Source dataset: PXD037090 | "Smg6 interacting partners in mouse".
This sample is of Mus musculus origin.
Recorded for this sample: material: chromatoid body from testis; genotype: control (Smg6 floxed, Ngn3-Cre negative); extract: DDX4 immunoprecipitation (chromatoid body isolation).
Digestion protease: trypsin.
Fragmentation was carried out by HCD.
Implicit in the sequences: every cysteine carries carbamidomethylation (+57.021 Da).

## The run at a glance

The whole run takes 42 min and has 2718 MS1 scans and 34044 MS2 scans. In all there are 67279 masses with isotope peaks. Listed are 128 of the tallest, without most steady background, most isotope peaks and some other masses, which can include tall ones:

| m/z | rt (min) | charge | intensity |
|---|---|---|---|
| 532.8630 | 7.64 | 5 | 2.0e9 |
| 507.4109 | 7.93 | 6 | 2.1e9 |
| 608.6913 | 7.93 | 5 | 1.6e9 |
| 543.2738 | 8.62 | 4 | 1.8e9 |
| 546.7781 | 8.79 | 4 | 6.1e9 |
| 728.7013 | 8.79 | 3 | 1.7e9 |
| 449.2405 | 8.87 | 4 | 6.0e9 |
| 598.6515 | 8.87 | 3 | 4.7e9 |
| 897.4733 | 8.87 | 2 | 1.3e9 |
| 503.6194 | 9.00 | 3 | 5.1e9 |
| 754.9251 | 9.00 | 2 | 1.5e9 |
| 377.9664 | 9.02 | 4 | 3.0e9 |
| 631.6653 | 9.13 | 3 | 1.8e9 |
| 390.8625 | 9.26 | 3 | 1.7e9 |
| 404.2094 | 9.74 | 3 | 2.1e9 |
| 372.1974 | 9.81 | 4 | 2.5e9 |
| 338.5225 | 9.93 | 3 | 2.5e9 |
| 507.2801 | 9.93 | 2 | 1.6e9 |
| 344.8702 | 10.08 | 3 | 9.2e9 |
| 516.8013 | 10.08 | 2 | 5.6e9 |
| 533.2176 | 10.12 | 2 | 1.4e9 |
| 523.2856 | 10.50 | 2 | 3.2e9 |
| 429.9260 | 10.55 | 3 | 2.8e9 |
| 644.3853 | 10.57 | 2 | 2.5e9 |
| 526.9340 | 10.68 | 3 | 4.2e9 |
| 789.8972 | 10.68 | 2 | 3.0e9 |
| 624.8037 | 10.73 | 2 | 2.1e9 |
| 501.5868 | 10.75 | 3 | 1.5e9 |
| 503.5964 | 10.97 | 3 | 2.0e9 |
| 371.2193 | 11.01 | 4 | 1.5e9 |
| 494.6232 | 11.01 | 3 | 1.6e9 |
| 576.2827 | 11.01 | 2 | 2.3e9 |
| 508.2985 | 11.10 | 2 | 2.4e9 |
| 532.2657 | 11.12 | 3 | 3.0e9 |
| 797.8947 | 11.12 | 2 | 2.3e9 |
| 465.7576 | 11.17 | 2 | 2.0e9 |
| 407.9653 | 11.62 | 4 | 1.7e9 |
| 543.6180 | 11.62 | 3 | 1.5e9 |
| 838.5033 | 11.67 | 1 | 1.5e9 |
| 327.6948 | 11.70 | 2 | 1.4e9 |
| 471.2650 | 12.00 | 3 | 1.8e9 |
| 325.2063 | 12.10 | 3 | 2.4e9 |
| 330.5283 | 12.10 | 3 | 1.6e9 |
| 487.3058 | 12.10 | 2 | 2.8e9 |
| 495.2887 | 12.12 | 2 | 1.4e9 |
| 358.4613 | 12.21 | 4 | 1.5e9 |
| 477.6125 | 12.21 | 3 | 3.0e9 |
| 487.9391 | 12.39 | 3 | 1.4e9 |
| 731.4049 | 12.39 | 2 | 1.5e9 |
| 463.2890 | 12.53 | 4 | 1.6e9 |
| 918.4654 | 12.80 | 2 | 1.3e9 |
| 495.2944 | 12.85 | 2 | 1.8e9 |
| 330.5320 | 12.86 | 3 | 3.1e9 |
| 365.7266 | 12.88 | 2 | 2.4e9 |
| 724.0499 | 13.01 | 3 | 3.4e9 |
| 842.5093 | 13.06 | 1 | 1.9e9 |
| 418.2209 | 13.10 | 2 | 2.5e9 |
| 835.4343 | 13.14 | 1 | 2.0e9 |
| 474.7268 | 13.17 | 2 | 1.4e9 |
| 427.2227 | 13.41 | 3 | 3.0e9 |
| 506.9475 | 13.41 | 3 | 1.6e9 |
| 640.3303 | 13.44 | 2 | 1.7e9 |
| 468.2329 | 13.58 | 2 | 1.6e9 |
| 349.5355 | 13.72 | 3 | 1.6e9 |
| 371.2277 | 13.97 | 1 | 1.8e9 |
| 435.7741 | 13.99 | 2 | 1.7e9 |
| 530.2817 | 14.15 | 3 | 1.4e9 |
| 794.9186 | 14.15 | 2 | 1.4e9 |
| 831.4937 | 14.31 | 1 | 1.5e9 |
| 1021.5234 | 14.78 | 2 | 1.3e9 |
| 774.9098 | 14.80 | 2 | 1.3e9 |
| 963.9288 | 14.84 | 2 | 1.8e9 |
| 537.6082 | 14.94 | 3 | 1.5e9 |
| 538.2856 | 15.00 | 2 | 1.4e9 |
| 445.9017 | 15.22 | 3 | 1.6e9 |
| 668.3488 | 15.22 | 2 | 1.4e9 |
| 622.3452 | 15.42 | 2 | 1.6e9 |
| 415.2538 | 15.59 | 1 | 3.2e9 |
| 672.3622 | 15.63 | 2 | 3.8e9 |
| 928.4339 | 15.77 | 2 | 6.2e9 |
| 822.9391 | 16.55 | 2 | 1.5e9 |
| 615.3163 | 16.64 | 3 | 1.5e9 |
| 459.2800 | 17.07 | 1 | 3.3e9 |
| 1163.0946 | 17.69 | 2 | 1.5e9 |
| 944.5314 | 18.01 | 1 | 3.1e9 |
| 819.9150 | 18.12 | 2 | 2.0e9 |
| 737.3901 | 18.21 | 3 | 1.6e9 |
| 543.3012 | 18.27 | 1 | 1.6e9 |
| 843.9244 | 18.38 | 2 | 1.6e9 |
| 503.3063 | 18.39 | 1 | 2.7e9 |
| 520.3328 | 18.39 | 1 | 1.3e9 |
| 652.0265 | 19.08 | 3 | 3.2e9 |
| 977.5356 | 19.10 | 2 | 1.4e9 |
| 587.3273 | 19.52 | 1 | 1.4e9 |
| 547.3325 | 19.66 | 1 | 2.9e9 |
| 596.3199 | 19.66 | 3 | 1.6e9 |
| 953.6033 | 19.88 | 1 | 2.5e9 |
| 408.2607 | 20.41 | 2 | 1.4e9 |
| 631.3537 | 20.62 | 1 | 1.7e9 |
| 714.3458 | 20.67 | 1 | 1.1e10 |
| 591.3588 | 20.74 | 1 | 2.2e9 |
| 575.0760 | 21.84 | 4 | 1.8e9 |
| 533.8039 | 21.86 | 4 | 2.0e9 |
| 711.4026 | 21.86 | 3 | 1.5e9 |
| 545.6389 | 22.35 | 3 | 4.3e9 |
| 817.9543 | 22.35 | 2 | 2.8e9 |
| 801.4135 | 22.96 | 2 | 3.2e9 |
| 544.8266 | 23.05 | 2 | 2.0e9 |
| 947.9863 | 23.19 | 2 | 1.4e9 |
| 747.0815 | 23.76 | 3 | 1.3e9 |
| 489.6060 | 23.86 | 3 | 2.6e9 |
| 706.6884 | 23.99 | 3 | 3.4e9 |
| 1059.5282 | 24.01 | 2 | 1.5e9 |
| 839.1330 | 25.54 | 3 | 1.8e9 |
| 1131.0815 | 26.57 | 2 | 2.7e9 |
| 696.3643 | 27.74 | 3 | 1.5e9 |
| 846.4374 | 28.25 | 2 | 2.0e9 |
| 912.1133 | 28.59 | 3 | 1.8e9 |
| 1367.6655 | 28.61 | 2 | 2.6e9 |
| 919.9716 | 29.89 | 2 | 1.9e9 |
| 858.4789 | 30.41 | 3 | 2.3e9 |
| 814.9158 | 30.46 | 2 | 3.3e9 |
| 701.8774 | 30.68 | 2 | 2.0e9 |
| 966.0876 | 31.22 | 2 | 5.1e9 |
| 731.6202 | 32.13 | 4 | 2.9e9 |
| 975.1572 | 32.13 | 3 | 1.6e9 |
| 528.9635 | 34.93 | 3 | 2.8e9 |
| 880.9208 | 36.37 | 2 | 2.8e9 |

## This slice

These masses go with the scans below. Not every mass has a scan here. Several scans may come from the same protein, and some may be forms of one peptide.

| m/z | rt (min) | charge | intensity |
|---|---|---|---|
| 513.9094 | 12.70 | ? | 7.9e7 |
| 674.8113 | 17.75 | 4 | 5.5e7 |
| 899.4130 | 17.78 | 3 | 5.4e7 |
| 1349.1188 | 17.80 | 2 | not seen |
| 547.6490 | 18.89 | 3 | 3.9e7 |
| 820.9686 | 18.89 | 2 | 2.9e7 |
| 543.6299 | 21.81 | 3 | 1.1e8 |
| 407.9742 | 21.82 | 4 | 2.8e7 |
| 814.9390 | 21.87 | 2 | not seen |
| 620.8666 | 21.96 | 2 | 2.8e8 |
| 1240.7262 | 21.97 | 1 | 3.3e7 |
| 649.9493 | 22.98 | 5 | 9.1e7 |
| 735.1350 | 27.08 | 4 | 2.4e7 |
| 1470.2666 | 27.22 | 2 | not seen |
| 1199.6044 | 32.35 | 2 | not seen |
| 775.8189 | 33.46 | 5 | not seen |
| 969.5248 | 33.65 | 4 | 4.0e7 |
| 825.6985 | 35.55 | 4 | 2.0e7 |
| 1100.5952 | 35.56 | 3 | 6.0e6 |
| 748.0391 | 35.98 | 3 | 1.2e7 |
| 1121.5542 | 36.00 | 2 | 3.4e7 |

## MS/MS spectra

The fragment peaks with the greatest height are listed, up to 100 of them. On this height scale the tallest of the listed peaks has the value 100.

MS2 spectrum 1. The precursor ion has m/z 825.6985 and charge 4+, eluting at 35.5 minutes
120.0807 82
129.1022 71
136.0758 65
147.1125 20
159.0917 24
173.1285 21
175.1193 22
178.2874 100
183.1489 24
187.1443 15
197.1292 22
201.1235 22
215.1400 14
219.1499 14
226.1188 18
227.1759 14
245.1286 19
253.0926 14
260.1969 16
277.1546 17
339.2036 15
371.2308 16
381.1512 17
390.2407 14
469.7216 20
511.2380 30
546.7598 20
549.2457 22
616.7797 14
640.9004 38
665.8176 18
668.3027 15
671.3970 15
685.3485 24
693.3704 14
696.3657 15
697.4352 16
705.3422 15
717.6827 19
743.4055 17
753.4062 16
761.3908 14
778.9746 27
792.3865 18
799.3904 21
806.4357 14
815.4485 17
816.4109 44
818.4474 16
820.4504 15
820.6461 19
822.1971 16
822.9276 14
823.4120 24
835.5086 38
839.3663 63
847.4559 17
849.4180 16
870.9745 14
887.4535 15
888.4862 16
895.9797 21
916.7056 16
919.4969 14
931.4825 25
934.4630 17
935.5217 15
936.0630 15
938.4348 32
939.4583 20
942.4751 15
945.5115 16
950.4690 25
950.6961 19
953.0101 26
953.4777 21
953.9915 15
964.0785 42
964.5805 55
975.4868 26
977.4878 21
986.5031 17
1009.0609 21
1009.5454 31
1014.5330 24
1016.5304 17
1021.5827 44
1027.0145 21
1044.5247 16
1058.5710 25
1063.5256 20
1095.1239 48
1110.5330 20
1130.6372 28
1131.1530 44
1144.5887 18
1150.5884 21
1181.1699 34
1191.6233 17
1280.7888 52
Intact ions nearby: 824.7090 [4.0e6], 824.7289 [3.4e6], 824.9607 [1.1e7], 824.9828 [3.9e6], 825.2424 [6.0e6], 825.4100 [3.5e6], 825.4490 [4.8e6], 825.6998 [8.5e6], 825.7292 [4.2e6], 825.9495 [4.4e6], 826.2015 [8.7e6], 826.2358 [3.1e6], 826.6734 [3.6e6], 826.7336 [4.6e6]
Annotated peaks: 120.0807 [imm. F], 129.1022 [y1-H2O+], 136.0758 [imm. Y], 147.1125 [y1+], 253.0926 [b2+], 260.1969 [y2+], 371.2308 [y3-H2O+], 381.1512 [b3+], 390.2407 [int. ILY], 469.7216 [b9++], 511.2380 [b10-H2O++], 546.7598 [b11-H2O++], 549.2457 [b5-H2O+], 640.9004 [y11++], 668.3027 [b6+], 697.4352 [y12++], 778.9746 [y13++], 835.5086 [y14++], 839.3663 [b8+], 938.4348 [b9+], 964.0785 [y17++], 964.5805 [y17++ iso1], 1021.5827 [y18++], 1095.1239 [y19++], 1110.5330 [b11+], 1130.6372 [y20++], 1181.1699 [y21++], 1280.7888 [y11+]
Match: DHQSVTGNVTAFDGSILYLPVKLQQVVELK picked at isotope +1
Assignment confidence: 0.99
Alternative assignments: none in contention
Protein: Piwi-like protein 2 (Piwil2, Q8CDG1)

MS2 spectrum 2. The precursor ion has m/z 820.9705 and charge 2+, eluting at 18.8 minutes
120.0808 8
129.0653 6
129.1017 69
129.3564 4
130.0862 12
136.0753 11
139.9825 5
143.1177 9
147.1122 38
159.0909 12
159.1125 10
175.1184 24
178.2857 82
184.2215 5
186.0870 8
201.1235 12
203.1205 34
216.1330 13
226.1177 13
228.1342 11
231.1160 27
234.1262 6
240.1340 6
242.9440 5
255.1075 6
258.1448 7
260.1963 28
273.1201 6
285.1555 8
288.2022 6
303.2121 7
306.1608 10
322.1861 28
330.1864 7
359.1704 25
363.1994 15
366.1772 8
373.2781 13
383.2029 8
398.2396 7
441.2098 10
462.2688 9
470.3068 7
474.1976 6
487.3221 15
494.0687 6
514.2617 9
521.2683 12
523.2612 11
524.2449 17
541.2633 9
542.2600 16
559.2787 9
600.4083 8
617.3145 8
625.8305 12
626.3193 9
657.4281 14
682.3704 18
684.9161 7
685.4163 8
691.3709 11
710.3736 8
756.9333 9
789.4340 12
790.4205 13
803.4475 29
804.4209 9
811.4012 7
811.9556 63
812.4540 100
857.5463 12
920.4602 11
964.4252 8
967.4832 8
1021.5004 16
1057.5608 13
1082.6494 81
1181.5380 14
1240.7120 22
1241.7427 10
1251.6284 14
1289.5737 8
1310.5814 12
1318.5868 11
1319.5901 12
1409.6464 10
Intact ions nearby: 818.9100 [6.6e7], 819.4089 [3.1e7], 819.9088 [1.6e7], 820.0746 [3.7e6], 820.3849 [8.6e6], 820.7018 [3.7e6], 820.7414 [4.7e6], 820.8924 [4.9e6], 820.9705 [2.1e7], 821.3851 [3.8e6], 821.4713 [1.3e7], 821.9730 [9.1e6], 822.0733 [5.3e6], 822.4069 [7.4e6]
Annotated peaks: 129.1017 [y1-H2O+], 130.0862 [y1-NH3+], 147.1122 [y1+], 186.0870 [b2+], 201.1235 [int. SL], 216.1330 [int. SK], 226.1177 [int. PQ], 228.1342 [int. LN], 240.1340 [int. SLG-H2O], 255.1075 [b3-H2O+], 258.1448 [int. SLG], 260.1963 [y2+], 273.1201 [b3+], 285.1555 [int. GLN], 373.2781 [y3+], 383.2029 [b4-H2O+], 398.2396 [int. LGLN], 441.2098 [b5-NH3+], 487.3221 [y4+], 521.2683 [b11++], 541.2633 [b6-H2O+], 542.2600 [b6-NH3+], 559.2787 [b6+], 600.4083 [y5+], 625.8305 [b13-H2O++], 626.3193 [b13-NH3++], 657.4281 [y6+], 682.3704 [b14-H2O++], 684.9161 [y13++], 685.4163 [y13++ iso1], 691.3709 [b14++], 756.9333 [y15++], 811.9556 [precursor-H2O++], 812.4540 [precursor-NH3++], 857.5463 [y8+], 967.4832 [b10-NH3+], 1082.6494 [y10+], 1240.7120 [y12+], 1251.6284 [b13-NH3+]
Match: QGSKGTPQSLGLNLIK
Assignment confidence: 0.99
Alternative assignments: none in contention
Protein: Piwi-like protein 2 (Piwil2, Q8CDG1)
Likely also present: MVVECTMNNVVSTR [z=2] - 175.1184 [y1+], 231.1160 [b2+], 330.1864 [b3+], 363.1994 [y3+], 462.2688 [y4+], 920.4602 [y8+], 1021.5004 [y9+], 1181.5380 [y10+], 1310.5814 [y11+], 1409.6464 [y12+]

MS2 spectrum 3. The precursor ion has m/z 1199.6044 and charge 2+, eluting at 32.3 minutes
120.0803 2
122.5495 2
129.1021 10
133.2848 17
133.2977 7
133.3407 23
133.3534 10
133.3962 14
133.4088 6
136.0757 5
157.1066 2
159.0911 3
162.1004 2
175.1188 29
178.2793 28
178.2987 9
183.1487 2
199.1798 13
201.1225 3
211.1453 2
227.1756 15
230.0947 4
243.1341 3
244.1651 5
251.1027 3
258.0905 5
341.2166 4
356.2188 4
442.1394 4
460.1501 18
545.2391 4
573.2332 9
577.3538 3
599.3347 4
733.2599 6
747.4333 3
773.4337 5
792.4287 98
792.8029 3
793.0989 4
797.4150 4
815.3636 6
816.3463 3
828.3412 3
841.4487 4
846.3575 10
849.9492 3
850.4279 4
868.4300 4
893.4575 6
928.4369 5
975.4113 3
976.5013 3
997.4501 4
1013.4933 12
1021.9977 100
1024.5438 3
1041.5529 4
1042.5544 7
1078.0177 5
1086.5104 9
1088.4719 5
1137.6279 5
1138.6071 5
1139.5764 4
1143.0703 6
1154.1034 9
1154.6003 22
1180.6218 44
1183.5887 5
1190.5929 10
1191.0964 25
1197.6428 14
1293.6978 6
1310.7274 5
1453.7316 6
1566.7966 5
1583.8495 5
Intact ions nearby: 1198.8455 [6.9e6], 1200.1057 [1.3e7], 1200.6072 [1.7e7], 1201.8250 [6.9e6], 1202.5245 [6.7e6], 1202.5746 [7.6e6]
Annotated peaks: 120.0803 [imm. F], 136.0757 [imm. Y], 157.1066 [y1-H2O+], 175.1188 [y1+], 183.1487 [int. IP-CO], 199.1798 [a2+], 211.1453 [int. IP], 227.1756 [b2+], 230.0947 [int. PC-CO], 243.1341 [int. LE], 258.0905 [int. PC], 356.2188 [b3+], 460.1501 [int. PCSD], 573.2332 [int. PCSDL], 577.3538 [y4+], 599.3347 [y9++], 733.2599 [int. PCSDLC], 773.4337 [y6-NH3+], 792.4287 [y12++], 815.3636 [b7+], 849.9492 [y13++], 893.4575 [y14++], 928.4369 [b8+], 1013.4933 [y16-NH3++], 1021.9977 [y16++], 1078.0177 [y17-NH3++], 1086.5104 [y17++], 1088.4719 [b9+], 1143.0703 [y18++], 1180.6218 [y9-NH3+], 1190.5929 [precursor-H2O++], 1191.0964 [precursor-NH3++], 1197.6428 [y9+], 1293.6978 [y10-NH3+], 1310.7274 [y10+], 1453.7316 [y11-NH3+], 1566.7966 [y12-NH3+], 1583.8495 [y12+]
Match: ILEPCSDLCIPFYNVVFRR
Assignment confidence: 0.99
Alternative assignments: none in contention
Protein: Piwi-like protein 2 (Piwil2, Q8CDG1)

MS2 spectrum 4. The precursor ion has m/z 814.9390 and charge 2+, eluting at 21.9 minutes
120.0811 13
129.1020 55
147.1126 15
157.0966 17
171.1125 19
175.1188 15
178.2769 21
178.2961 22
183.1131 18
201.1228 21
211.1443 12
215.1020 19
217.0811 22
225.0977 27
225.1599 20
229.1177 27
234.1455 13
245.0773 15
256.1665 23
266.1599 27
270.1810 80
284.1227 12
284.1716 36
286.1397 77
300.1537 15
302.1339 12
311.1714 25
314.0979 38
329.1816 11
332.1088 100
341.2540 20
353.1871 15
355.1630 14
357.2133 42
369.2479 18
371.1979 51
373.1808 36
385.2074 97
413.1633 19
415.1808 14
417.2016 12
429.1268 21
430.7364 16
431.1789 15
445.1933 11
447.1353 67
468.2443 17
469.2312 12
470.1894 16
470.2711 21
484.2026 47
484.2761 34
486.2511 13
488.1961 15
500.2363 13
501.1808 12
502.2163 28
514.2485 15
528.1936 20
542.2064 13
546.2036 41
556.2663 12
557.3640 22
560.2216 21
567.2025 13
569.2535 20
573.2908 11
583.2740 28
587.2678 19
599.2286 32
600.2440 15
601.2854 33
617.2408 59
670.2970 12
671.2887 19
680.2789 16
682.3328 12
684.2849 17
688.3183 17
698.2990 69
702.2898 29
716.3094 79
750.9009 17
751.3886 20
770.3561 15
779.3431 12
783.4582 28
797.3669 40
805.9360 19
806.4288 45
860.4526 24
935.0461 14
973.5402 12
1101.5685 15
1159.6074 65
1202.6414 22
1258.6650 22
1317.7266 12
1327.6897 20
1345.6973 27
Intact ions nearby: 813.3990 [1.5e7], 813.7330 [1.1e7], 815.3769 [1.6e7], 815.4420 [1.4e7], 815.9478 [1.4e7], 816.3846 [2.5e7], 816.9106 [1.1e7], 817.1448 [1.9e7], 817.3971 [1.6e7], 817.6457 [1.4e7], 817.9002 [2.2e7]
Annotated peaks: 120.0811 [imm. F], 129.1020 [y1-H2O+], 147.1126 [y1+], 266.1599 [y2-H2O+], 284.1227 [int. DVS-H2O], 284.1716 [y2+], 286.1397 [int. ADV], 300.1537 [int. LAD], 302.1339 [int. DVS], 353.1871 [y3-H2O+], 371.1979 [y3+], 373.1808 [b3+], 385.2074 [y7++], 430.7364 [b8++], 470.1894 [b5-NH3+], 470.2711 [y4+], 583.2740 [b6-NH3+], 805.9360 [precursor-H2O++], 806.4288 [precursor-NH3++], 860.4526 [b8+], 973.5402 [b9+], 1159.6074 [b11+], 1258.6650 [b12+], 1327.6897 [b13-H2O+], 1345.6973 [b13+]
Match: RTDGGLFLLADVSHK
Assignment confidence: 0.99
Alternative assignments: none in contention
Protein: Piwi-like protein 2 (Piwil2, Q8CDG1)
Likely also present: VTQVTGNFPEPLLSK [z=2] - 201.1228 [b2+], 234.1455 [y2+], 329.1816 [b3+], 557.3640 [y5+], 783.4582 [y7+], 1202.6414 [y11+]

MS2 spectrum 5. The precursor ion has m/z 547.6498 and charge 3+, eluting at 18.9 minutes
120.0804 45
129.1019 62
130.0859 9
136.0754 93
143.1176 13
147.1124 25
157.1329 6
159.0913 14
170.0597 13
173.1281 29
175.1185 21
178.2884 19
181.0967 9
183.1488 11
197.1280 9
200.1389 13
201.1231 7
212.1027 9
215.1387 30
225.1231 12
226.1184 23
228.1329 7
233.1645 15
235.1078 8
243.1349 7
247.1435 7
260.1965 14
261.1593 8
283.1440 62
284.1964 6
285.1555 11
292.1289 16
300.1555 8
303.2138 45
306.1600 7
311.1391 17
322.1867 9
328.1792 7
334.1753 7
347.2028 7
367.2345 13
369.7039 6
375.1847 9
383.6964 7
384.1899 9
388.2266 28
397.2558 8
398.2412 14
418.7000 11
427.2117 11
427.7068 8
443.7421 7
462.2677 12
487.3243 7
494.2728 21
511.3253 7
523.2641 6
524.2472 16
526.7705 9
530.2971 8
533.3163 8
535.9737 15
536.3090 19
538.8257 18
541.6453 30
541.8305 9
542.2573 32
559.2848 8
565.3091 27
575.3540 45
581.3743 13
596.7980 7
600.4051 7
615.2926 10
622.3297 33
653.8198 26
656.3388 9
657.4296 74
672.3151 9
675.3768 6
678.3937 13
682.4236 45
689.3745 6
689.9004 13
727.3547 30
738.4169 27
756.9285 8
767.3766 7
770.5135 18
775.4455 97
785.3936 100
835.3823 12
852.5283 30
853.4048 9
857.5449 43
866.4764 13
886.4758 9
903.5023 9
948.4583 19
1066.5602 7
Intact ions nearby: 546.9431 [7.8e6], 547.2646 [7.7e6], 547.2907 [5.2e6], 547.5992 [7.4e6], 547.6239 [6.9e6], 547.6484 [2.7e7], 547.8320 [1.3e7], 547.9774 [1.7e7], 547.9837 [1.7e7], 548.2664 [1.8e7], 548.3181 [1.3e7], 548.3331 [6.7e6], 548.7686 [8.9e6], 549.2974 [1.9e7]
The same neutral mass as scan 2, at another charge and at about the same time. Recurring here: that scan's b6+, y1+, y2+, y4+, y5+, y6+ and y8+.
Annotated peaks: 129.1019 [y1-H2O+], 130.0859 [y1-NH3+], 147.1124 [y1+], 260.1965 [y2+], 383.6964 [b8-H2O++], 384.1899 [b4-NH3+], 427.2117 [b9-H2O++], 427.7068 [b9-NH3++], 487.3243 [y4+], 533.3163 [y10-NH3++], 541.6453 [precursor-H2O+++], 541.8305 [y10++], 542.2573 [b6-NH3+], 559.2848 [b6+], 600.4051 [y5+], 656.3388 [b7+], 657.4296 [y6+], 767.3766 [b8-NH3+], 770.5135 [y7+], 853.4048 [b9-H2O+], 857.5449 [y8+]
Match: QGSKGTPQSLGLNLIK
Assignment confidence: 0.99
Alternative assignments: none in contention
Protein: Piwi-like protein 2 (Piwil2, Q8CDG1)

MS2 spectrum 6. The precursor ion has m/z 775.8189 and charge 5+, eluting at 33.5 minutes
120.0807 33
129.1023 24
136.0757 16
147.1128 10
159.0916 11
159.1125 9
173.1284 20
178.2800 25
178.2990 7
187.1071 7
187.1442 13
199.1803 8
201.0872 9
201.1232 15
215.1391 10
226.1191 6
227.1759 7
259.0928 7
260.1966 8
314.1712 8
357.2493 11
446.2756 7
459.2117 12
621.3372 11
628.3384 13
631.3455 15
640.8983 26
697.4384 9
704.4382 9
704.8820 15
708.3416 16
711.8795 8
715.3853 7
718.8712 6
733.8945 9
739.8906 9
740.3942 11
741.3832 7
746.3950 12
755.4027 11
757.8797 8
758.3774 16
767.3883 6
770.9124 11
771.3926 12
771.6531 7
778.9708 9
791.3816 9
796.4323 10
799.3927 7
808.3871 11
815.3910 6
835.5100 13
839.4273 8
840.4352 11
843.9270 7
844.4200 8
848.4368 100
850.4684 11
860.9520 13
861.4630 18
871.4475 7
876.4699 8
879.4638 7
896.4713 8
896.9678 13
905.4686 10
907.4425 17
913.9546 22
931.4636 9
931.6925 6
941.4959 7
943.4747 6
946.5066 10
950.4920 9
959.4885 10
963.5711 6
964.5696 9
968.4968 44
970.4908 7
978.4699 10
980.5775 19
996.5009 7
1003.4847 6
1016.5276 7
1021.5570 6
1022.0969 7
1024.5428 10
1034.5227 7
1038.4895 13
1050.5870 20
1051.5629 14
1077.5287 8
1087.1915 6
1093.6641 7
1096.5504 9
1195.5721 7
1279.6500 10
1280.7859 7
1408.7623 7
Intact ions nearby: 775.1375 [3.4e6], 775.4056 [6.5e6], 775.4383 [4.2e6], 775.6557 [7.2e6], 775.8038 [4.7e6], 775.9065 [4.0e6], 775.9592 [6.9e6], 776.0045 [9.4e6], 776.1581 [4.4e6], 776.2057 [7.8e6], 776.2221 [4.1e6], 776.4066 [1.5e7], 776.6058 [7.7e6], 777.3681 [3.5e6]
Annotated peaks: 120.0807 [imm. F], 129.1023 [y1-H2O+], 136.0757 [imm. Y], 147.1128 [y1+], 260.1966 [y2+], 640.8983 [y11++], 697.4384 [y12++], 708.3416 [b13++], 757.8797 [b14++], 778.9708 [y13++], 799.3927 [b15-H2O++], 808.3871 [b15++], 835.5100 [y14++], 843.9270 [b16++], 1003.4847 [b19++], 1038.4895 [b20-NH3++], 1280.7859 [y11+]
Match: FGMLKDHQSVTGNVTAFDGSILYLPVKLQQVVELK
Assignment confidence: 0.90
Alternative assignments: none in contention
Protein: Piwi-like protein 2 (Piwil2, Q8CDG1)

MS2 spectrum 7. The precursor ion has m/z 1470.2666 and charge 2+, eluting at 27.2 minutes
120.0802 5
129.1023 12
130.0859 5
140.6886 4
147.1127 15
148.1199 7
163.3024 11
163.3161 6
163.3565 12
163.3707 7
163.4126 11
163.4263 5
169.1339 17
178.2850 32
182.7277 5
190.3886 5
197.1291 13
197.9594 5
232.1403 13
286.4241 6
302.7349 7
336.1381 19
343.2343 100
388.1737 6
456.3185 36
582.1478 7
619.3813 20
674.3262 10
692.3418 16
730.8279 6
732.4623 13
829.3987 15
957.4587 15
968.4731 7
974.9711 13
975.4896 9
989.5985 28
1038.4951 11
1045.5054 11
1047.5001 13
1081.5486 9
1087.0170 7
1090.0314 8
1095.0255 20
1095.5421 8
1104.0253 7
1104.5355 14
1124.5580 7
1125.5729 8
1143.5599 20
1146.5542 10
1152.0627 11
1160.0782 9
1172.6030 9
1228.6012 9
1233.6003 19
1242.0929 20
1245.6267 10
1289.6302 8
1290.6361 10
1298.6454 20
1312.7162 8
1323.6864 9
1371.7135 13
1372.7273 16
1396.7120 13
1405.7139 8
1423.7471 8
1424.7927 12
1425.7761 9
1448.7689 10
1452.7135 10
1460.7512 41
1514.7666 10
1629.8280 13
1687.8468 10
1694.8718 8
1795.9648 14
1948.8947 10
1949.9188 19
Annotated peaks: 120.0802 [imm. F], 129.1023 [y1-H2O+], 130.0859 [y1-NH3+], 147.1127 [y1+], 169.1339 [int. PV-CO], 197.1291 [int. PV], 336.1381 [b3+], 343.2343 [y3+], 456.3185 [y4+], 619.3813 [y5+], 674.3262 [b6-H2O+], 692.3418 [b6+], 732.4623 [y6+], 829.3987 [b7+], 957.4587 [b8+], 974.9711 [b18++], 989.5985 [y9+], 1095.0255 [b21-NH3++], 1143.5599 [b10+], 1160.0782 [b22++], 1172.6030 [y22-NH3++], 1289.6302 [b24-NH3++], 1460.7512 [precursor-NH3++], 1948.8947 [b18+]
Match: FGMLKDHQSVTGNVTAFDGSILYLPVK picked at isotope +2
Assignment confidence: 0.55
Alternative assignments: FGMLKDHQSVTGN[+0.9840]VTAFDGSILYLPVK picked at isotope +1 (prob. 0.35)
Protein: Piwi-like protein 2 (Piwil2, Q8CDG1)

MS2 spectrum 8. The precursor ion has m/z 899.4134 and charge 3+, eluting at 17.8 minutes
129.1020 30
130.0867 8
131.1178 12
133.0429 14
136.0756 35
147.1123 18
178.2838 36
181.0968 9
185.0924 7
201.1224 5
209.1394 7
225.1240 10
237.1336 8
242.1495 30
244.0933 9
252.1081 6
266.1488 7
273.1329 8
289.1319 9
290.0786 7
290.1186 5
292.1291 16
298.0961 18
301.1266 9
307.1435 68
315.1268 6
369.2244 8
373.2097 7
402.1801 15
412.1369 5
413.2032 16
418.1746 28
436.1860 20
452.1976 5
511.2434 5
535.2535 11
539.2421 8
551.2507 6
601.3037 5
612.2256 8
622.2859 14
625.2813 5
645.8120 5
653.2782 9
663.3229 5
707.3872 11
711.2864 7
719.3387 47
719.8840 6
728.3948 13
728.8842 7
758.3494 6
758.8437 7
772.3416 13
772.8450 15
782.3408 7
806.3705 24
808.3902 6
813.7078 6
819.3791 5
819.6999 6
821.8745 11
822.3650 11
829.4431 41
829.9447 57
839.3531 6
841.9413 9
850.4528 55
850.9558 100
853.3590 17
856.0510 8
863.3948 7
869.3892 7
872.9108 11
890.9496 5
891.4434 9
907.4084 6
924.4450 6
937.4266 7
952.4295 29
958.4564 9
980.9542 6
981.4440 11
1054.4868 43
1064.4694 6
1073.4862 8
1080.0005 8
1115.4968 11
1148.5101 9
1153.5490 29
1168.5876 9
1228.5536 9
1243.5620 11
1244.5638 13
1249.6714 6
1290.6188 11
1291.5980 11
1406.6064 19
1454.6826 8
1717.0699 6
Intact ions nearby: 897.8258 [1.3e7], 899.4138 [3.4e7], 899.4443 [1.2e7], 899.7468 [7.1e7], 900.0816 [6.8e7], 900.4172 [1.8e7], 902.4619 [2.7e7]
Annotated peaks: 129.1020 [y1-H2O+], 130.0867 [y1-NH3+], 133.0429 [imm. C(cam)], 136.0756 [imm. Y], 147.1123 [y1+], 185.0924 [int. SP], 201.1224 [int. VT], 209.1394 [int. HV-CO], 225.1240 [b2-NH3+], 237.1336 [int. HV], 242.1495 [b2+], 244.0933 [int. NE], 252.1081 [int. HN], 273.1329 [int. YH-CO], 289.1319 [y2-H2O+], 290.0786 [int. EC], 290.1186 [y2-NH3+], 292.1291 [int. YQ], 298.0961 [int. CH], 301.1266 [int. YH], 307.1435 [y2+], 315.1268 [int. NEA], 402.1801 [b3+], 412.1369 [int. CHN], 413.2032 [int. PSVE], 418.1746 [y3-H2O+], 436.1860 [y3+], 511.2434 [a4+], 535.2535 [y4+], 539.2421 [b4+], 622.2859 [y5+], 645.8120 [y11++], 653.2782 [b5+], 719.3387 [y6+], 772.3416 [b12++], 772.8450 [b12++ iso1], 806.3705 [y7+], 821.8745 [b13++], 853.3590 [b7+], 863.3948 [b14-H2O++], 872.9108 [y14++], 937.4266 [b15-NH3++], 952.4295 [b8+], 1054.4868 [y9+], 1115.4968 [b9+], 1153.5490 [y10+], 1243.5620 [b10+], 1244.5638 [b10+ iso1], 1290.6188 [y11+], 1406.6064 [b11+]
Match: IQCHNEAVYQYHVTFSPSVECK
Assignment confidence: 0.99
Alternative assignments: none in contention
Protein: Piwi-like protein 2 (Piwil2, Q8CDG1)

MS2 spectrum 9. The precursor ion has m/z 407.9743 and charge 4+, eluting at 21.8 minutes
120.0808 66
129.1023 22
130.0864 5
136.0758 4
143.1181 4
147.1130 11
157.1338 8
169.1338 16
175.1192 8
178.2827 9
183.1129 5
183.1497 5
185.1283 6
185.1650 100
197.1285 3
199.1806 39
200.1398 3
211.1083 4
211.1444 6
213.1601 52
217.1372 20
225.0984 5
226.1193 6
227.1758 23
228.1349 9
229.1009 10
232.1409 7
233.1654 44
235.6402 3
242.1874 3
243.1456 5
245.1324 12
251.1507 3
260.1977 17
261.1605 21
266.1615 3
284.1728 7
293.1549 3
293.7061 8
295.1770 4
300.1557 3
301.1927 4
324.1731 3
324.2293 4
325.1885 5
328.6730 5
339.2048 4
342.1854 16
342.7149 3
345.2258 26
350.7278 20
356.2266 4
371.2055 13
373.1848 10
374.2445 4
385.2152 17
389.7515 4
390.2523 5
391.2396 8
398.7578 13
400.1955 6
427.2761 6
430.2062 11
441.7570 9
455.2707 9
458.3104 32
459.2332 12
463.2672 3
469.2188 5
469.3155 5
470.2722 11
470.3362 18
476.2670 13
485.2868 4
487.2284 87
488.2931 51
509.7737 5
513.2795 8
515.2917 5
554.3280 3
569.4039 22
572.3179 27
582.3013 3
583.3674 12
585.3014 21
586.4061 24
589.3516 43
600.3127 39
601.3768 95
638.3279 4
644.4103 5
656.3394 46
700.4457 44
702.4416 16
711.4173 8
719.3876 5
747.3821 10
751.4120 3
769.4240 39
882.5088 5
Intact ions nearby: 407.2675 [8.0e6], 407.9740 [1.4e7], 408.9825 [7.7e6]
Same neutral mass as scan 4, at another charge and at about the same time. Recurring here: scan 4's b3+, y1+, y2+, y3+, y4+ and y7++.
Annotated peaks: 120.0808 [imm. F], 129.1023 [y1-H2O+], 130.0864 [y1-NH3+], 147.1130 [y1+], 228.1349 [int. GGL], 235.6402 [y4++], 266.1615 [y2-H2O+], 284.1728 [y2+], 293.1549 [y5++], 300.1557 [int. LAD], 328.6730 [y6++], 371.2055 [y3+], 373.1848 [b3+], 374.2445 [int. LFL], 385.2152 [y7++], 430.2062 [b4+], 441.7570 [y8++], 459.2332 [a5+], 469.2188 [b5-H2O+], 470.2722 [y4+], 487.2284 [b5+], 515.2917 [y9++], 572.3179 [a6+], 582.3013 [b6-H2O+], 585.3014 [y5+], 600.3127 [b6+], 638.3279 [y6-H2O+], 656.3394 [y6+], 719.3876 [a7+], 747.3821 [b7+], 751.4120 [y7-H2O+], 769.4240 [y7+], 882.5088 [y8+]
Match: RTDGGLFLLADVSHK
Assignment confidence: 0.99
Alternative assignments: none in contention
Protein: Piwi-like protein 2 (Piwil2, Q8CDG1)

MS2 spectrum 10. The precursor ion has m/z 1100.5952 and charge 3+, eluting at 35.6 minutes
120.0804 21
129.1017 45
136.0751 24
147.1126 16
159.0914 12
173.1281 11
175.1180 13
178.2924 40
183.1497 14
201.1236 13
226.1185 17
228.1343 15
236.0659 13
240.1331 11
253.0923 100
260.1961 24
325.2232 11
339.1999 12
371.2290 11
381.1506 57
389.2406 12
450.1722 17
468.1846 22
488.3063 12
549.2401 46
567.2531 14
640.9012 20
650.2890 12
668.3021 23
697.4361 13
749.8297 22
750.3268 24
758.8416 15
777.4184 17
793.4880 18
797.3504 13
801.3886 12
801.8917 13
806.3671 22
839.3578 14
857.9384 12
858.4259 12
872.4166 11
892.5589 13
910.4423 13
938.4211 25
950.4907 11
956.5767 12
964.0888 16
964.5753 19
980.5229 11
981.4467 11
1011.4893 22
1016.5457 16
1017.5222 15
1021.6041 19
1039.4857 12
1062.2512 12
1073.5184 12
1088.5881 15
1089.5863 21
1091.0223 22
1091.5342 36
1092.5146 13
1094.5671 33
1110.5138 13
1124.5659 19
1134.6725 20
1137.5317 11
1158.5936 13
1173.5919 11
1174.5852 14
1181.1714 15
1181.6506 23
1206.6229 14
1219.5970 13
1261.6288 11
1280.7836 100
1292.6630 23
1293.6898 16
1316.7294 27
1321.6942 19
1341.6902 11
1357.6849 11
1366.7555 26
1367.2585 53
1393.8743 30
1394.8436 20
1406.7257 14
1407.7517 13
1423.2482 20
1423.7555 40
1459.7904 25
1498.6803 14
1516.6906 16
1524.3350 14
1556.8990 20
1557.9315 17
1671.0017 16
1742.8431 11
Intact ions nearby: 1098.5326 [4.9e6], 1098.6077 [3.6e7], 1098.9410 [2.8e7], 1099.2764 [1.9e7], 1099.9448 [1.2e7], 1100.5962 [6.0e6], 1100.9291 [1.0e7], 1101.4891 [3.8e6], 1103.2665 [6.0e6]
Annotated peaks: 120.0804 [imm. F], 129.1017 [y1-H2O+], 136.0751 [imm. Y], 147.1126 [y1+], 173.1281 [int. VT-CO], 201.1236 [int. VT], 228.1343 [int. QV], 253.0923 [b2+], 260.1961 [y2+], 325.2232 [int. PVK], 371.2290 [y3-H2O+], 381.1506 [b3+], 389.2406 [y3+], 450.1722 [b4-H2O+], 468.1846 [b4+], 488.3063 [y4+], 549.2401 [b5-H2O+], 567.2531 [b5+], 640.9012 [y11++], 650.2890 [b6-H2O+], 668.3021 [b6+], 697.4361 [y12++], 749.8297 [b15-H2O++], 750.3268 [b15-NH3++], 758.8416 [b15++], 806.3671 [b16-H2O++], 839.3578 [b8+], 938.4211 [b9+], 956.5767 [y8+], 964.0888 [y17++], 1011.4893 [a10+], 1021.6041 [y18++], 1039.4857 [b10+], 1092.5146 [b11-H2O+], 1094.5671 [precursor-NH3+++], 1110.5138 [b11+], 1181.1714 [y21++], 1280.7836 [y11+], 1292.6630 [b24++], 1366.7555 [y25++], 1367.2585 [y25++ iso1], 1393.8743 [y12+], 1459.7904 [y27++], 1498.6803 [b15-H2O+], 1516.6906 [b15+], 1742.8431 [b17+]
Match: DHQSVTGNVTAFDGSILYLPVKLQQVVELK picked at isotope +1
Assignment confidence: 0.99
Alternative assignments: none in contention
Protein: Piwi-like protein 2 (Piwil2, Q8CDG1)

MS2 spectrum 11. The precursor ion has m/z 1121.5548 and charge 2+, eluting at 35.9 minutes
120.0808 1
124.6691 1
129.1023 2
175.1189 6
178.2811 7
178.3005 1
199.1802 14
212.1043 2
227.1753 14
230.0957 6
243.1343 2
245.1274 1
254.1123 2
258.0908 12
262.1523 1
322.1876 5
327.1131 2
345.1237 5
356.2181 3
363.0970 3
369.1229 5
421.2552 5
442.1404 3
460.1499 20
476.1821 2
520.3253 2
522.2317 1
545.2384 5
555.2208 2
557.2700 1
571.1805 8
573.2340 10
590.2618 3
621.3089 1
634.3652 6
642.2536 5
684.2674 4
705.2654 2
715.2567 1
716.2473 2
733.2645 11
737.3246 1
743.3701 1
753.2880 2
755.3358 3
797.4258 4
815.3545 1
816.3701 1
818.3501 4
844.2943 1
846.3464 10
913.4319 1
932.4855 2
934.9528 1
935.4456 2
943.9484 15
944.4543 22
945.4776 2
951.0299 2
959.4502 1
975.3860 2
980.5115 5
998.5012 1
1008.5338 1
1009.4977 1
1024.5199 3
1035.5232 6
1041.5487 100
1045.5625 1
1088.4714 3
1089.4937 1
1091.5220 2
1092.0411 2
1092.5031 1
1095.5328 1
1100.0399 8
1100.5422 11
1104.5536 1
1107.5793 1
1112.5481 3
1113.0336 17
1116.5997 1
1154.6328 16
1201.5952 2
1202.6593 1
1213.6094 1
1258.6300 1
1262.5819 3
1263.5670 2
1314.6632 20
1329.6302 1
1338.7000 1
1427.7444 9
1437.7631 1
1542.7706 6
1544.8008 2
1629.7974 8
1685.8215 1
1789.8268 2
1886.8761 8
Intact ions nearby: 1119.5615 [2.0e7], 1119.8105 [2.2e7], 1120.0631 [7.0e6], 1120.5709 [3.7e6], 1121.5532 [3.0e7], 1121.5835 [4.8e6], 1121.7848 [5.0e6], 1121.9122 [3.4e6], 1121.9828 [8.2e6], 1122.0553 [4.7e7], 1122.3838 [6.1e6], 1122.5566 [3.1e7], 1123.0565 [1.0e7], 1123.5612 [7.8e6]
Compared with scan 3, this peptide measures about 156.10 Da lighter. Recurring here: scan 3's b2+, b3+, b7+, b9+ and y1+. Shifted by that mass, divided by the ion's charge: scan 3's y4+ to 421.2552 (y3+ here), y9+ to 1041.5487 (y8+ here), y10+ to 1154.6328 (y9+ here), y12+ to 1427.7444 (y11+ here), y16++ to 943.9484 (y15++ here).
Annotated peaks: 120.0808 [imm. F], 175.1189 [y1+], 199.1802 [a2+], 227.1753 [b2+], 230.0957 [int. PC-CO], 243.1343 [int. LE], 245.1274 [int. PF], 258.0908 [int. PC], 322.1876 [y2+], 327.1131 [int. PCS-H2O], 345.1237 [int. PCS], 356.2181 [b3+], 363.0970 [int. CSD], 421.2552 [y3+], 460.1499 [int. PCSD], 476.1821 [int. CSDL], 520.3253 [y4+], 522.2317 [int. PFYN], 573.2340 [int. PCSDL], 634.3652 [y5+], 733.2645 [int. PCSDLC], 797.4258 [y6+], 815.3545 [b7+], 934.9528 [y15-H2O++], 935.4456 [y15-NH3++], 943.9484 [y15++], 944.4543 [y15++ iso1], 1024.5199 [y8-NH3+], 1041.5487 [y8+], 1088.4714 [b9+], 1112.5481 [precursor-H2O++], 1113.0336 [precursor-NH3++], 1154.6328 [y9+], 1314.6632 [y10+], 1427.7444 [y11+], 1542.7706 [y12+], 1629.7974 [y13+], 1789.8268 [y14+], 1886.8761 [y15+]
Match: ILEPCSDLCIPFYNVVFR
Assignment confidence: 0.99
Alternative assignments: none in contention
Protein: Piwi-like protein 2 (Piwil2, Q8CDG1)

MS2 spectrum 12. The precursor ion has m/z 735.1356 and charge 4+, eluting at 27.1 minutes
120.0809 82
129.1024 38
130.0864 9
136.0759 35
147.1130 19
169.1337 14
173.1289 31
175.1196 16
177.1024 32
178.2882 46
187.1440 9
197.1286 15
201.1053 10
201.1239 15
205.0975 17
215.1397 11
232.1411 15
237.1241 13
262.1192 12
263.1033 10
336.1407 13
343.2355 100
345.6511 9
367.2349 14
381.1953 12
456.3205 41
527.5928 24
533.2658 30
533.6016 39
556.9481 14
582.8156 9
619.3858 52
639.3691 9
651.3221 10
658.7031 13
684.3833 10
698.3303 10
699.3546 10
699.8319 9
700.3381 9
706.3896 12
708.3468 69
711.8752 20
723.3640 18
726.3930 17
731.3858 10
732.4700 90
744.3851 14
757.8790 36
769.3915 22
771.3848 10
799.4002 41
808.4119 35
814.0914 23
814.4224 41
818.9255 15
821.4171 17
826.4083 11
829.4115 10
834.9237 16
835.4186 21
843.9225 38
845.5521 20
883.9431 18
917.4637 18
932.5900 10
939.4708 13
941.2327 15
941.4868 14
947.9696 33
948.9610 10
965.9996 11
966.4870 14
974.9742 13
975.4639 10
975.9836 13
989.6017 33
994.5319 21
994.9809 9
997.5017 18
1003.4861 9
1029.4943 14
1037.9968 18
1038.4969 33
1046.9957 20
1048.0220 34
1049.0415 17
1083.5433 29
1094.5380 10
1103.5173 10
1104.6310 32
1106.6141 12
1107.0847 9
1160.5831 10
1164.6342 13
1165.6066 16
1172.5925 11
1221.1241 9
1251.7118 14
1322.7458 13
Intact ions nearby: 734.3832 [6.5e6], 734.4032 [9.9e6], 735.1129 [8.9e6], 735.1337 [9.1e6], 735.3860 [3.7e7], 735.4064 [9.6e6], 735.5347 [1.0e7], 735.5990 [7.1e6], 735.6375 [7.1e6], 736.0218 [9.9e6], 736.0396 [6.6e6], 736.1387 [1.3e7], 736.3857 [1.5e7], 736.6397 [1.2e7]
Relative to scan 6, this peptide measures about 937.54 Da lighter. Shared peaks include scan 6's b13++, b14++, b16++, b19++ and y1+. Moved by the same mass: scan 6's y11+ to 343.2355 (y3+ here).
Annotated peaks: 120.0809 [imm. F], 129.1024 [y1-H2O+], 130.0864 [y1-NH3+], 136.0759 [imm. Y], 147.1130 [y1+], 169.1337 [int. PV-CO], 173.1289 [int. VT-CO], 177.1024 [a2+], 197.1286 [int. PV], 201.1239 [int. VT], 205.0975 [b2+], 263.1033 [int. FD], 336.1407 [b3+], 343.2355 [y3+], 456.3205 [y4+], 619.3858 [y5+], 651.3221 [b12++], 698.3303 [b20+++], 699.8319 [b13-NH3++], 700.3381 [b13-NH3++ iso1], 708.3468 [b13++], 732.4700 [y6+], 757.8790 [b14++], 799.4002 [b15-H2O++], 808.4119 [b15++], 829.4115 [b7+], 834.9237 [b16-H2O++], 835.4186 [b16-NH3++], 843.9225 [b16++], 845.5521 [y7+], 917.4637 [b17++], 932.5900 [y8+], 939.4708 [b8-H2O+], 974.9742 [b18++], 989.6017 [y9+], 994.9809 [b19-NH3++], 1003.4861 [b19++], 1037.9968 [b20-H2O++], 1038.4969 [b20-NH3++], 1046.9957 [b20++], 1094.5380 [b21-H2O++], 1104.6310 [y10+], 1172.5925 [y22-NH3++], 1251.7118 [y11+], 1322.7458 [y12+]
Match: FGMLKDHQSVTGNVTAFDGSILYLPVK
Assignment confidence: 0.99
Alternative assignments: none in contention
Protein: Piwi-like protein 2 (Piwil2, Q8CDG1)

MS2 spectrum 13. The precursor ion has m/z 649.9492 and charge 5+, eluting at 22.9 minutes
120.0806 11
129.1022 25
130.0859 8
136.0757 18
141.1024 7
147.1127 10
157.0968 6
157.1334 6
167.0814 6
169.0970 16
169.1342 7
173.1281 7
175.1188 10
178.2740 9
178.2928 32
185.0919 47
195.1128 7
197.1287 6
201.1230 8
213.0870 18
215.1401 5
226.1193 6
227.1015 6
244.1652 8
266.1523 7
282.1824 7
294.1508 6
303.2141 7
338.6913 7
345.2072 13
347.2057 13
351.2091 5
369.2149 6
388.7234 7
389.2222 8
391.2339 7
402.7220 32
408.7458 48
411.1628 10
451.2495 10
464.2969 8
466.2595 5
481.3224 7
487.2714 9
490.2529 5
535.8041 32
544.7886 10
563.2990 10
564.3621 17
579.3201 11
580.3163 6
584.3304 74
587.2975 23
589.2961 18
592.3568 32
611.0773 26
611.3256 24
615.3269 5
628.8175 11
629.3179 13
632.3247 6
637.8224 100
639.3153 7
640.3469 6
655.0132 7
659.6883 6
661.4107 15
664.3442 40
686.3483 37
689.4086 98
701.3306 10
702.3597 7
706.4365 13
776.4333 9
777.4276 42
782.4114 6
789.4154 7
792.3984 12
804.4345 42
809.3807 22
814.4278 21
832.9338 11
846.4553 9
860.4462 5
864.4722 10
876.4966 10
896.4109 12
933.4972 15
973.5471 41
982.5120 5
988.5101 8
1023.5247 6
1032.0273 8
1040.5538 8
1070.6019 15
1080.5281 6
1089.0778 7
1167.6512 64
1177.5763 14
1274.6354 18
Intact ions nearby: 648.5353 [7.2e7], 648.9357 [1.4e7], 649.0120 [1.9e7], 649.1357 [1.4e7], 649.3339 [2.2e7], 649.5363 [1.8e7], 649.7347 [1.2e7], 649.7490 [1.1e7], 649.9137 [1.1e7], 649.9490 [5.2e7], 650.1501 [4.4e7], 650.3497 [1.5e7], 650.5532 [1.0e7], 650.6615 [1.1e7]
Annotated peaks: 129.1022 [y1-H2O+], 130.0859 [y1-NH3+], 147.1127 [y1+], 185.0919 [a2+], 213.0870 [b2+], 282.1824 [int. PAL], 303.2141 [y2+], 338.6913 [b6++], 369.2149 [int. PALS], 389.2222 [y6++], 391.2339 [int. PPPV], 402.7220 [b7++], 411.1628 [int. HSAD], 451.2495 [b8++], 464.2969 [int. PPRL], 487.2714 [y8++], 535.8041 [y9++], 563.2990 [y4+], 579.3201 [b5+], 584.3304 [y10++], 592.3568 [int. PRLPQ], 655.0132 [b19+++], 664.3442 [y5+], 689.4086 [int. PPRLPQ], 777.4276 [y6+], 789.4154 [y14++], 804.4345 [b7+], 814.4278 [y23+++], 876.4966 [y7+], 973.5471 [y8+], 988.5101 [y18++], 1023.5247 [y19-NH3++], 1032.0273 [y19++], 1070.6019 [y9+], 1167.6512 [y10+]
Match: DPPRLPQPPALSPTSLHSADPPPVLTMERK picked at isotope +1
Assignment confidence: 0.99
Alternative assignments: none in contention
Protein: Piwi-like protein 2 (Piwil2, Q8CDG1)

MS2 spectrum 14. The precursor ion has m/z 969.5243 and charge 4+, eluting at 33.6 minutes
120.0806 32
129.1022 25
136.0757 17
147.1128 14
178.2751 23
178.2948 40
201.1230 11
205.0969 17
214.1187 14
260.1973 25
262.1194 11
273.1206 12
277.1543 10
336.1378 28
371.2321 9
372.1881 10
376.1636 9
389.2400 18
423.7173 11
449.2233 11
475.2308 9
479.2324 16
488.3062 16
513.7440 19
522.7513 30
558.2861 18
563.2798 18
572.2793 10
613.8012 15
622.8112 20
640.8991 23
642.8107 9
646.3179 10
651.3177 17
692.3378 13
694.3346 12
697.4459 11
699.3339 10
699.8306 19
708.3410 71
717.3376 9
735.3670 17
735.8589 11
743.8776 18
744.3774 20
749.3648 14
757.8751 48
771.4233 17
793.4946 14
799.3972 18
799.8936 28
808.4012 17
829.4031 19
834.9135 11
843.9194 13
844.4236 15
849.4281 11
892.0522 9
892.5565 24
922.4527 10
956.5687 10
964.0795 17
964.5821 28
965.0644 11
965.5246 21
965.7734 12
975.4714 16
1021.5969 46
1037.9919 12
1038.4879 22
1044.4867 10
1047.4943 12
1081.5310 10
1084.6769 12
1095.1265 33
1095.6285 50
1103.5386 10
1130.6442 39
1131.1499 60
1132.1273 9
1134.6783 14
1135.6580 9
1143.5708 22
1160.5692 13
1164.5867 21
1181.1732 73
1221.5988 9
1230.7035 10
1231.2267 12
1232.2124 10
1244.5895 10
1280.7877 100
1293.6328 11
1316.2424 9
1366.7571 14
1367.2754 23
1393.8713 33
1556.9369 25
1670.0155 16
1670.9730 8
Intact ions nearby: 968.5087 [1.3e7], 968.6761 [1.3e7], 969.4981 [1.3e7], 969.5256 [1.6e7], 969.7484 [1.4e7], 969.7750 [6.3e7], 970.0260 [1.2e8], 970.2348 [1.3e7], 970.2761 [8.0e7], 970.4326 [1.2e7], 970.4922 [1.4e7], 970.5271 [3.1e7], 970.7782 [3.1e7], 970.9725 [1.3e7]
Same neutral mass as scan 6, at another charge and at about the same time. Shared peaks include scan 6's b14++, b15++, b16++, y1+, y2+, y11+, y11++ and y12++.
Annotated peaks: 120.0806 [imm. F], 129.1022 [y1-H2O+], 136.0757 [imm. Y], 147.1128 [y1+], 201.1230 [int. VT], 205.0969 [b2+], 214.1187 [int. NV], 260.1973 [y2+], 273.1206 [int. TGN], 277.1543 [int. LY], 336.1378 [b3+], 371.2321 [y3-H2O+], 372.1881 [int. VTGN], 389.2400 [y3+], 449.2233 [b4+], 479.2324 [b8++], 488.3062 [y4+], 513.7440 [b9-H2O++], 522.7513 [b9++], 563.2798 [b10-H2O++], 572.2793 [b10++], 613.8012 [b11-H2O++], 622.8112 [b11++], 640.8991 [y11++], 642.8107 [b12-NH3++], 651.3177 [b12++], 692.3378 [b6+], 697.4459 [y12++], 699.3339 [b13-H2O++], 699.8306 [b13-NH3++], 708.3410 [b13++], 749.3648 [b14-NH3++], 757.8751 [b14++], 799.3972 [b15-H2O++], 799.8936 [b15-NH3++], 808.4012 [b15++], 829.4031 [b7+], 834.9135 [b16-H2O++], 843.9194 [b16++], 844.4236 [b16++ iso1], 892.0522 [y15++], 956.5687 [y8+], 964.0795 [y17++], 964.5821 [y17++ iso1], 1021.5969 [y18++], 1037.9919 [b20-H2O++], 1038.4879 [b20-NH3++], 1044.4867 [b9+], 1084.6769 [y9+], 1095.1265 [y19++], 1095.6285 [y19++ iso1], 1103.5386 [b21++], 1130.6442 [y20++], 1131.1499 [y20++ iso1], 1143.5708 [b10+], 1181.1732 [y21++], 1230.7035 [y22++], 1244.5895 [b11+], 1280.7877 [y11+], 1316.2424 [y24++], 1366.7571 [y25++], 1393.8713 [y12+], 1556.9369 [y13+], 1670.0155 [y14+]
Match: FGMLKDHQSVTGNVTAFDGSILYLPVKLQQVVELK
Assignment confidence: 0.99
Alternative assignments: none in contention
Protein: Piwi-like protein 2 (Piwil2, Q8CDG1)

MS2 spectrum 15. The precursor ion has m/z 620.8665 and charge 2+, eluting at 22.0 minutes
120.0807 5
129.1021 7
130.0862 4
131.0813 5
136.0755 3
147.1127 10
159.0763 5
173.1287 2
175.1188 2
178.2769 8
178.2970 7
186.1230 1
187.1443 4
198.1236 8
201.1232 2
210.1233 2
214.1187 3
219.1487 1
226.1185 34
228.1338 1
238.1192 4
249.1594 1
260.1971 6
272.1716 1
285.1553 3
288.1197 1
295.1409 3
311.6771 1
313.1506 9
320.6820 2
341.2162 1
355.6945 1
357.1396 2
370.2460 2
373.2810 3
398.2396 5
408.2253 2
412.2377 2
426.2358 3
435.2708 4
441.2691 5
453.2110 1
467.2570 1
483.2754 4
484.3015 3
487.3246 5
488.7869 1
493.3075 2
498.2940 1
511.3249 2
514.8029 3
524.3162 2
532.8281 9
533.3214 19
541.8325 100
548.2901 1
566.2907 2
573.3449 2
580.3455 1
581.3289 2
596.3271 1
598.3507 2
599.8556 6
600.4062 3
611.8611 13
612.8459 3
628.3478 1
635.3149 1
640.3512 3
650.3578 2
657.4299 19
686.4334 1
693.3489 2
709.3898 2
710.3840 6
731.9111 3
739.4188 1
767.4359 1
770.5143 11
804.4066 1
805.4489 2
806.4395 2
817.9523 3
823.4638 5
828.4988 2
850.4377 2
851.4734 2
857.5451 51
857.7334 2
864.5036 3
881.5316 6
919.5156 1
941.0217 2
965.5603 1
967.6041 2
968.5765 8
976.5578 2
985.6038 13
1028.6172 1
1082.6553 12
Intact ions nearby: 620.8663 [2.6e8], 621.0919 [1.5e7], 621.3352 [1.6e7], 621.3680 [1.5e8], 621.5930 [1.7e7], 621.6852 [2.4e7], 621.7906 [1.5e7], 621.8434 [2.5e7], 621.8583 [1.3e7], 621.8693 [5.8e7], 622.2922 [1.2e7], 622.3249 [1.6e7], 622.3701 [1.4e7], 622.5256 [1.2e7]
Compared with scan 2, the neutral mass is about 400.21 Da lighter. The peaks in common include that scan's y1+, y2+, y3+, y4+, y5+, y6+, y8+ and y10+. Shifted by that mass: scan 2's b6+ to 159.0763 (b2+ here).
Annotated peaks: 129.1021 [y1-H2O+], 130.0862 [y1-NH3+], 131.0813 [a2+], 147.1127 [y1+], 159.0763 [b2+], 173.1287 [int. SL-CO], 198.1236 [int. PQ-CO], 201.1232 [int. SL], 226.1185 [int. PQ], 228.1338 [a3+], 238.1192 [b3-H2O+], 260.1971 [y2+], 285.1553 [int. GLN], 295.1409 [int. PQS-H2O], 313.1506 [int. PQS], 341.2162 [int. LNL], 373.2810 [y3+], 398.2396 [int. LGLN], 426.2358 [int. PQSL], 453.2110 [b5-H2O+], 484.3015 [y9-H2O++], 487.3246 [y4+], 493.3075 [y9++], 532.8281 [y10-H2O++], 533.3214 [y10-NH3++], 541.8325 [y10++], 566.2907 [b6-H2O+], 600.4062 [y5+], 611.8611 [precursor-H2O++], 657.4299 [y6+], 770.5143 [y7+], 850.4377 [b9-H2O+], 857.5451 [y8+], 968.5765 [y9-NH3+], 985.6038 [y9+], 1082.6553 [y10+]
Match: GTPQSLGLNLIK
Assignment confidence: 0.99
Alternative assignments: none in contention
Protein: Piwi-like protein 2 (Piwil2, Q8CDG1)

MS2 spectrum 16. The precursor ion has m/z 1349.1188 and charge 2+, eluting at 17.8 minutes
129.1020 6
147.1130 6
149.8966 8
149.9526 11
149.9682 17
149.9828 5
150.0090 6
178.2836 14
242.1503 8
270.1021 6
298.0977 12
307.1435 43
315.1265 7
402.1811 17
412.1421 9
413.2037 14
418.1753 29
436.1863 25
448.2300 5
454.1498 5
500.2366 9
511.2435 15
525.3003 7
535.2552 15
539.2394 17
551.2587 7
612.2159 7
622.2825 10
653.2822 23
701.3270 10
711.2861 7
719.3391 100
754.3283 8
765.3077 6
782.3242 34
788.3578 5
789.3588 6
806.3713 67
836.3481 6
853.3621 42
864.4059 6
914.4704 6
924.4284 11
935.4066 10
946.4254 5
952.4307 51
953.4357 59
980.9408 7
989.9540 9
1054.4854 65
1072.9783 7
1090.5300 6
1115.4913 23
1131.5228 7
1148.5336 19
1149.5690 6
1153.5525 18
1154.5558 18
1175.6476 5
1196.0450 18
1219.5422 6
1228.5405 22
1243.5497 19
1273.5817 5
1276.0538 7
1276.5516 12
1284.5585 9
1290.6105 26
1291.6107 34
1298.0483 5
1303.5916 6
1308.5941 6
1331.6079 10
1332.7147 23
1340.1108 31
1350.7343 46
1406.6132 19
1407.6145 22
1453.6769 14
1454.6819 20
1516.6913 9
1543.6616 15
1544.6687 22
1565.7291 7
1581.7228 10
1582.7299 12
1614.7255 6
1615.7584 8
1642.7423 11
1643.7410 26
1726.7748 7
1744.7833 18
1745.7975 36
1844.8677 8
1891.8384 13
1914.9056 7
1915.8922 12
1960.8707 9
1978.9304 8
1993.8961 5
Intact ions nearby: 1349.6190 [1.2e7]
Against scan 8, this peptide measures about 1.00 Da heavier. Recurring here: scan 8's y3+, y4+, y5+, y6+, y7+, y9+, y10+ and y11+. Moved by the same mass: that scan's b11+ to 1407.6145.
Annotated peaks: 129.1020 [y1-H2O+], 147.1130 [y1+], 242.1503 [b2+], 270.1021 [int. CH-CO], 298.0977 [int. CH], 307.1435 [y2+], 402.1811 [b3+], 412.1421 [int. CHN], 413.2037 [int. PSVE], 418.1753 [y3-H2O+], 436.1863 [y3+], 511.2435 [a4+], 535.2552 [y4+], 539.2394 [b4+], 622.2825 [y5+], 653.2822 [b5+], 701.3270 [y6-H2O+], 719.3391 [y6+], 754.3283 [a6+], 765.3077 [b6-NH3+], 782.3242 [b6+], 788.3578 [y7-H2O+], 806.3713 [y7+], 836.3481 [b7-NH3+], 853.3621 [b7+], 935.4066 [b8-NH3+], 946.4254 [b15++], 952.4307 [b8+], 953.4357 [y8+], 980.9408 [b16-H2O++], 989.9540 [b16++], 1054.4854 [y9+], 1072.9783 [b18-H2O++], 1115.4913 [b9+], 1131.5228 [b19++], 1148.5336 [y19++], 1153.5525 [y10+], 1154.5558 [y10+ iso1], 1196.0450 [b20++], 1219.5422 [y20-H2O++], 1228.5405 [y20++], 1273.5817 [y11-NH3+], 1276.0538 [b21++], 1276.5516 [b21++ iso1], 1290.6105 [y11+], 1291.6107 [y11+ iso1], 1340.1108 [precursor-H2O++], 1407.6145 [b11+], 1453.6769 [y12+], 1454.6819 [y12+ iso1], 1544.6687 [b12+], 1582.7299 [y13+], 1643.7410 [b13+], 1726.7748 [b14-H2O+], 1744.7833 [b14+], 1745.7975 [y14+], 1844.8677 [y15+], 1891.8384 [b15+], 1915.8922 [y16+], 1960.8707 [b16-H2O+]
Match: IQCHNEAVYQ[+0.9840]YHVTFSPSVECK
Assignment confidence: 0.90
Alternative assignments: none in contention
Protein: Piwi-like protein 2 (Piwil2, Q8CDG1)

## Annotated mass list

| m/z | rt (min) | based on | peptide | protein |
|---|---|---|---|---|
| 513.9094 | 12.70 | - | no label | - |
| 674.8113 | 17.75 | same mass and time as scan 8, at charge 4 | IQCHNEAVYQYHVTFSPSVECK | Piwil2 |
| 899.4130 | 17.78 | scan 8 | IQCHNEAVYQYHVTFSPSVECK | Piwil2 |
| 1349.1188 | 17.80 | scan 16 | IQCHNEAVYQ[+0.9840]YHVTFSPSVECK | Piwil2 |
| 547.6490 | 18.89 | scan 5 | QGSKGTPQSLGLNLIK | Piwil2 |
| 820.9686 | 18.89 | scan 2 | QGSKGTPQSLGLNLIK | Piwil2 |
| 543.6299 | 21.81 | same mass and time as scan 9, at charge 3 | RTDGGLFLLADVSHK | Piwil2 |
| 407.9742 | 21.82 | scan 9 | RTDGGLFLLADVSHK | Piwil2 |
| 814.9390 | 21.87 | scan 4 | RTDGGLFLLADVSHK | Piwil2 |
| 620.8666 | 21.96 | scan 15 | GTPQSLGLNLIK | Piwil2 |
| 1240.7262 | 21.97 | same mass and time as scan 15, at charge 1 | GTPQSLGLNLIK | Piwil2 |
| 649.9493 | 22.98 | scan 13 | DPPRLPQPPALSPTSLHSADPPPVLTMERK picked at isotope +1 | Piwil2 |
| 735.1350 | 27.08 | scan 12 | FGMLKDHQSVTGNVTAFDGSILYLPVK | Piwil2 |
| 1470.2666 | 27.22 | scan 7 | FGMLKDHQSVTGNVTAFDGSILYLPVK picked at isotope +2 (uncertain) | Piwil2 |
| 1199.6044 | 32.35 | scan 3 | ILEPCSDLCIPFYNVVFRR | Piwil2 |
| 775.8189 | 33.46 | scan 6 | FGMLKDHQSVTGNVTAFDGSILYLPVKLQQVVELK | Piwil2 |
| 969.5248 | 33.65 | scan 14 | FGMLKDHQSVTGNVTAFDGSILYLPVKLQQVVELK | Piwil2 |
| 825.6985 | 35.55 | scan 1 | DHQSVTGNVTAFDGSILYLPVKLQQVVELK picked at isotope +1 | Piwil2 |
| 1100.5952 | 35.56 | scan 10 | DHQSVTGNVTAFDGSILYLPVKLQQVVELK picked at isotope +1 | Piwil2 |
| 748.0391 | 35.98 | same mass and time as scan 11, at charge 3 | ILEPCSDLCIPFYNVVFR | Piwil2 |
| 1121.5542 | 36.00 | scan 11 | ILEPCSDLCIPFYNVVFR | Piwil2 |

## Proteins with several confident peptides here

- Scans 1, 2, 3, 4, 5, 6, 7, 8, 9, 10, 11, 12, 13, 14, 15 and 16: 10 peptides of Piwi-like protein 2 (Piwil2, Q8CDG1). These scans cover residues 178-207, 215-252, 256-290, 309-327 and 367-381 of its 971 residues.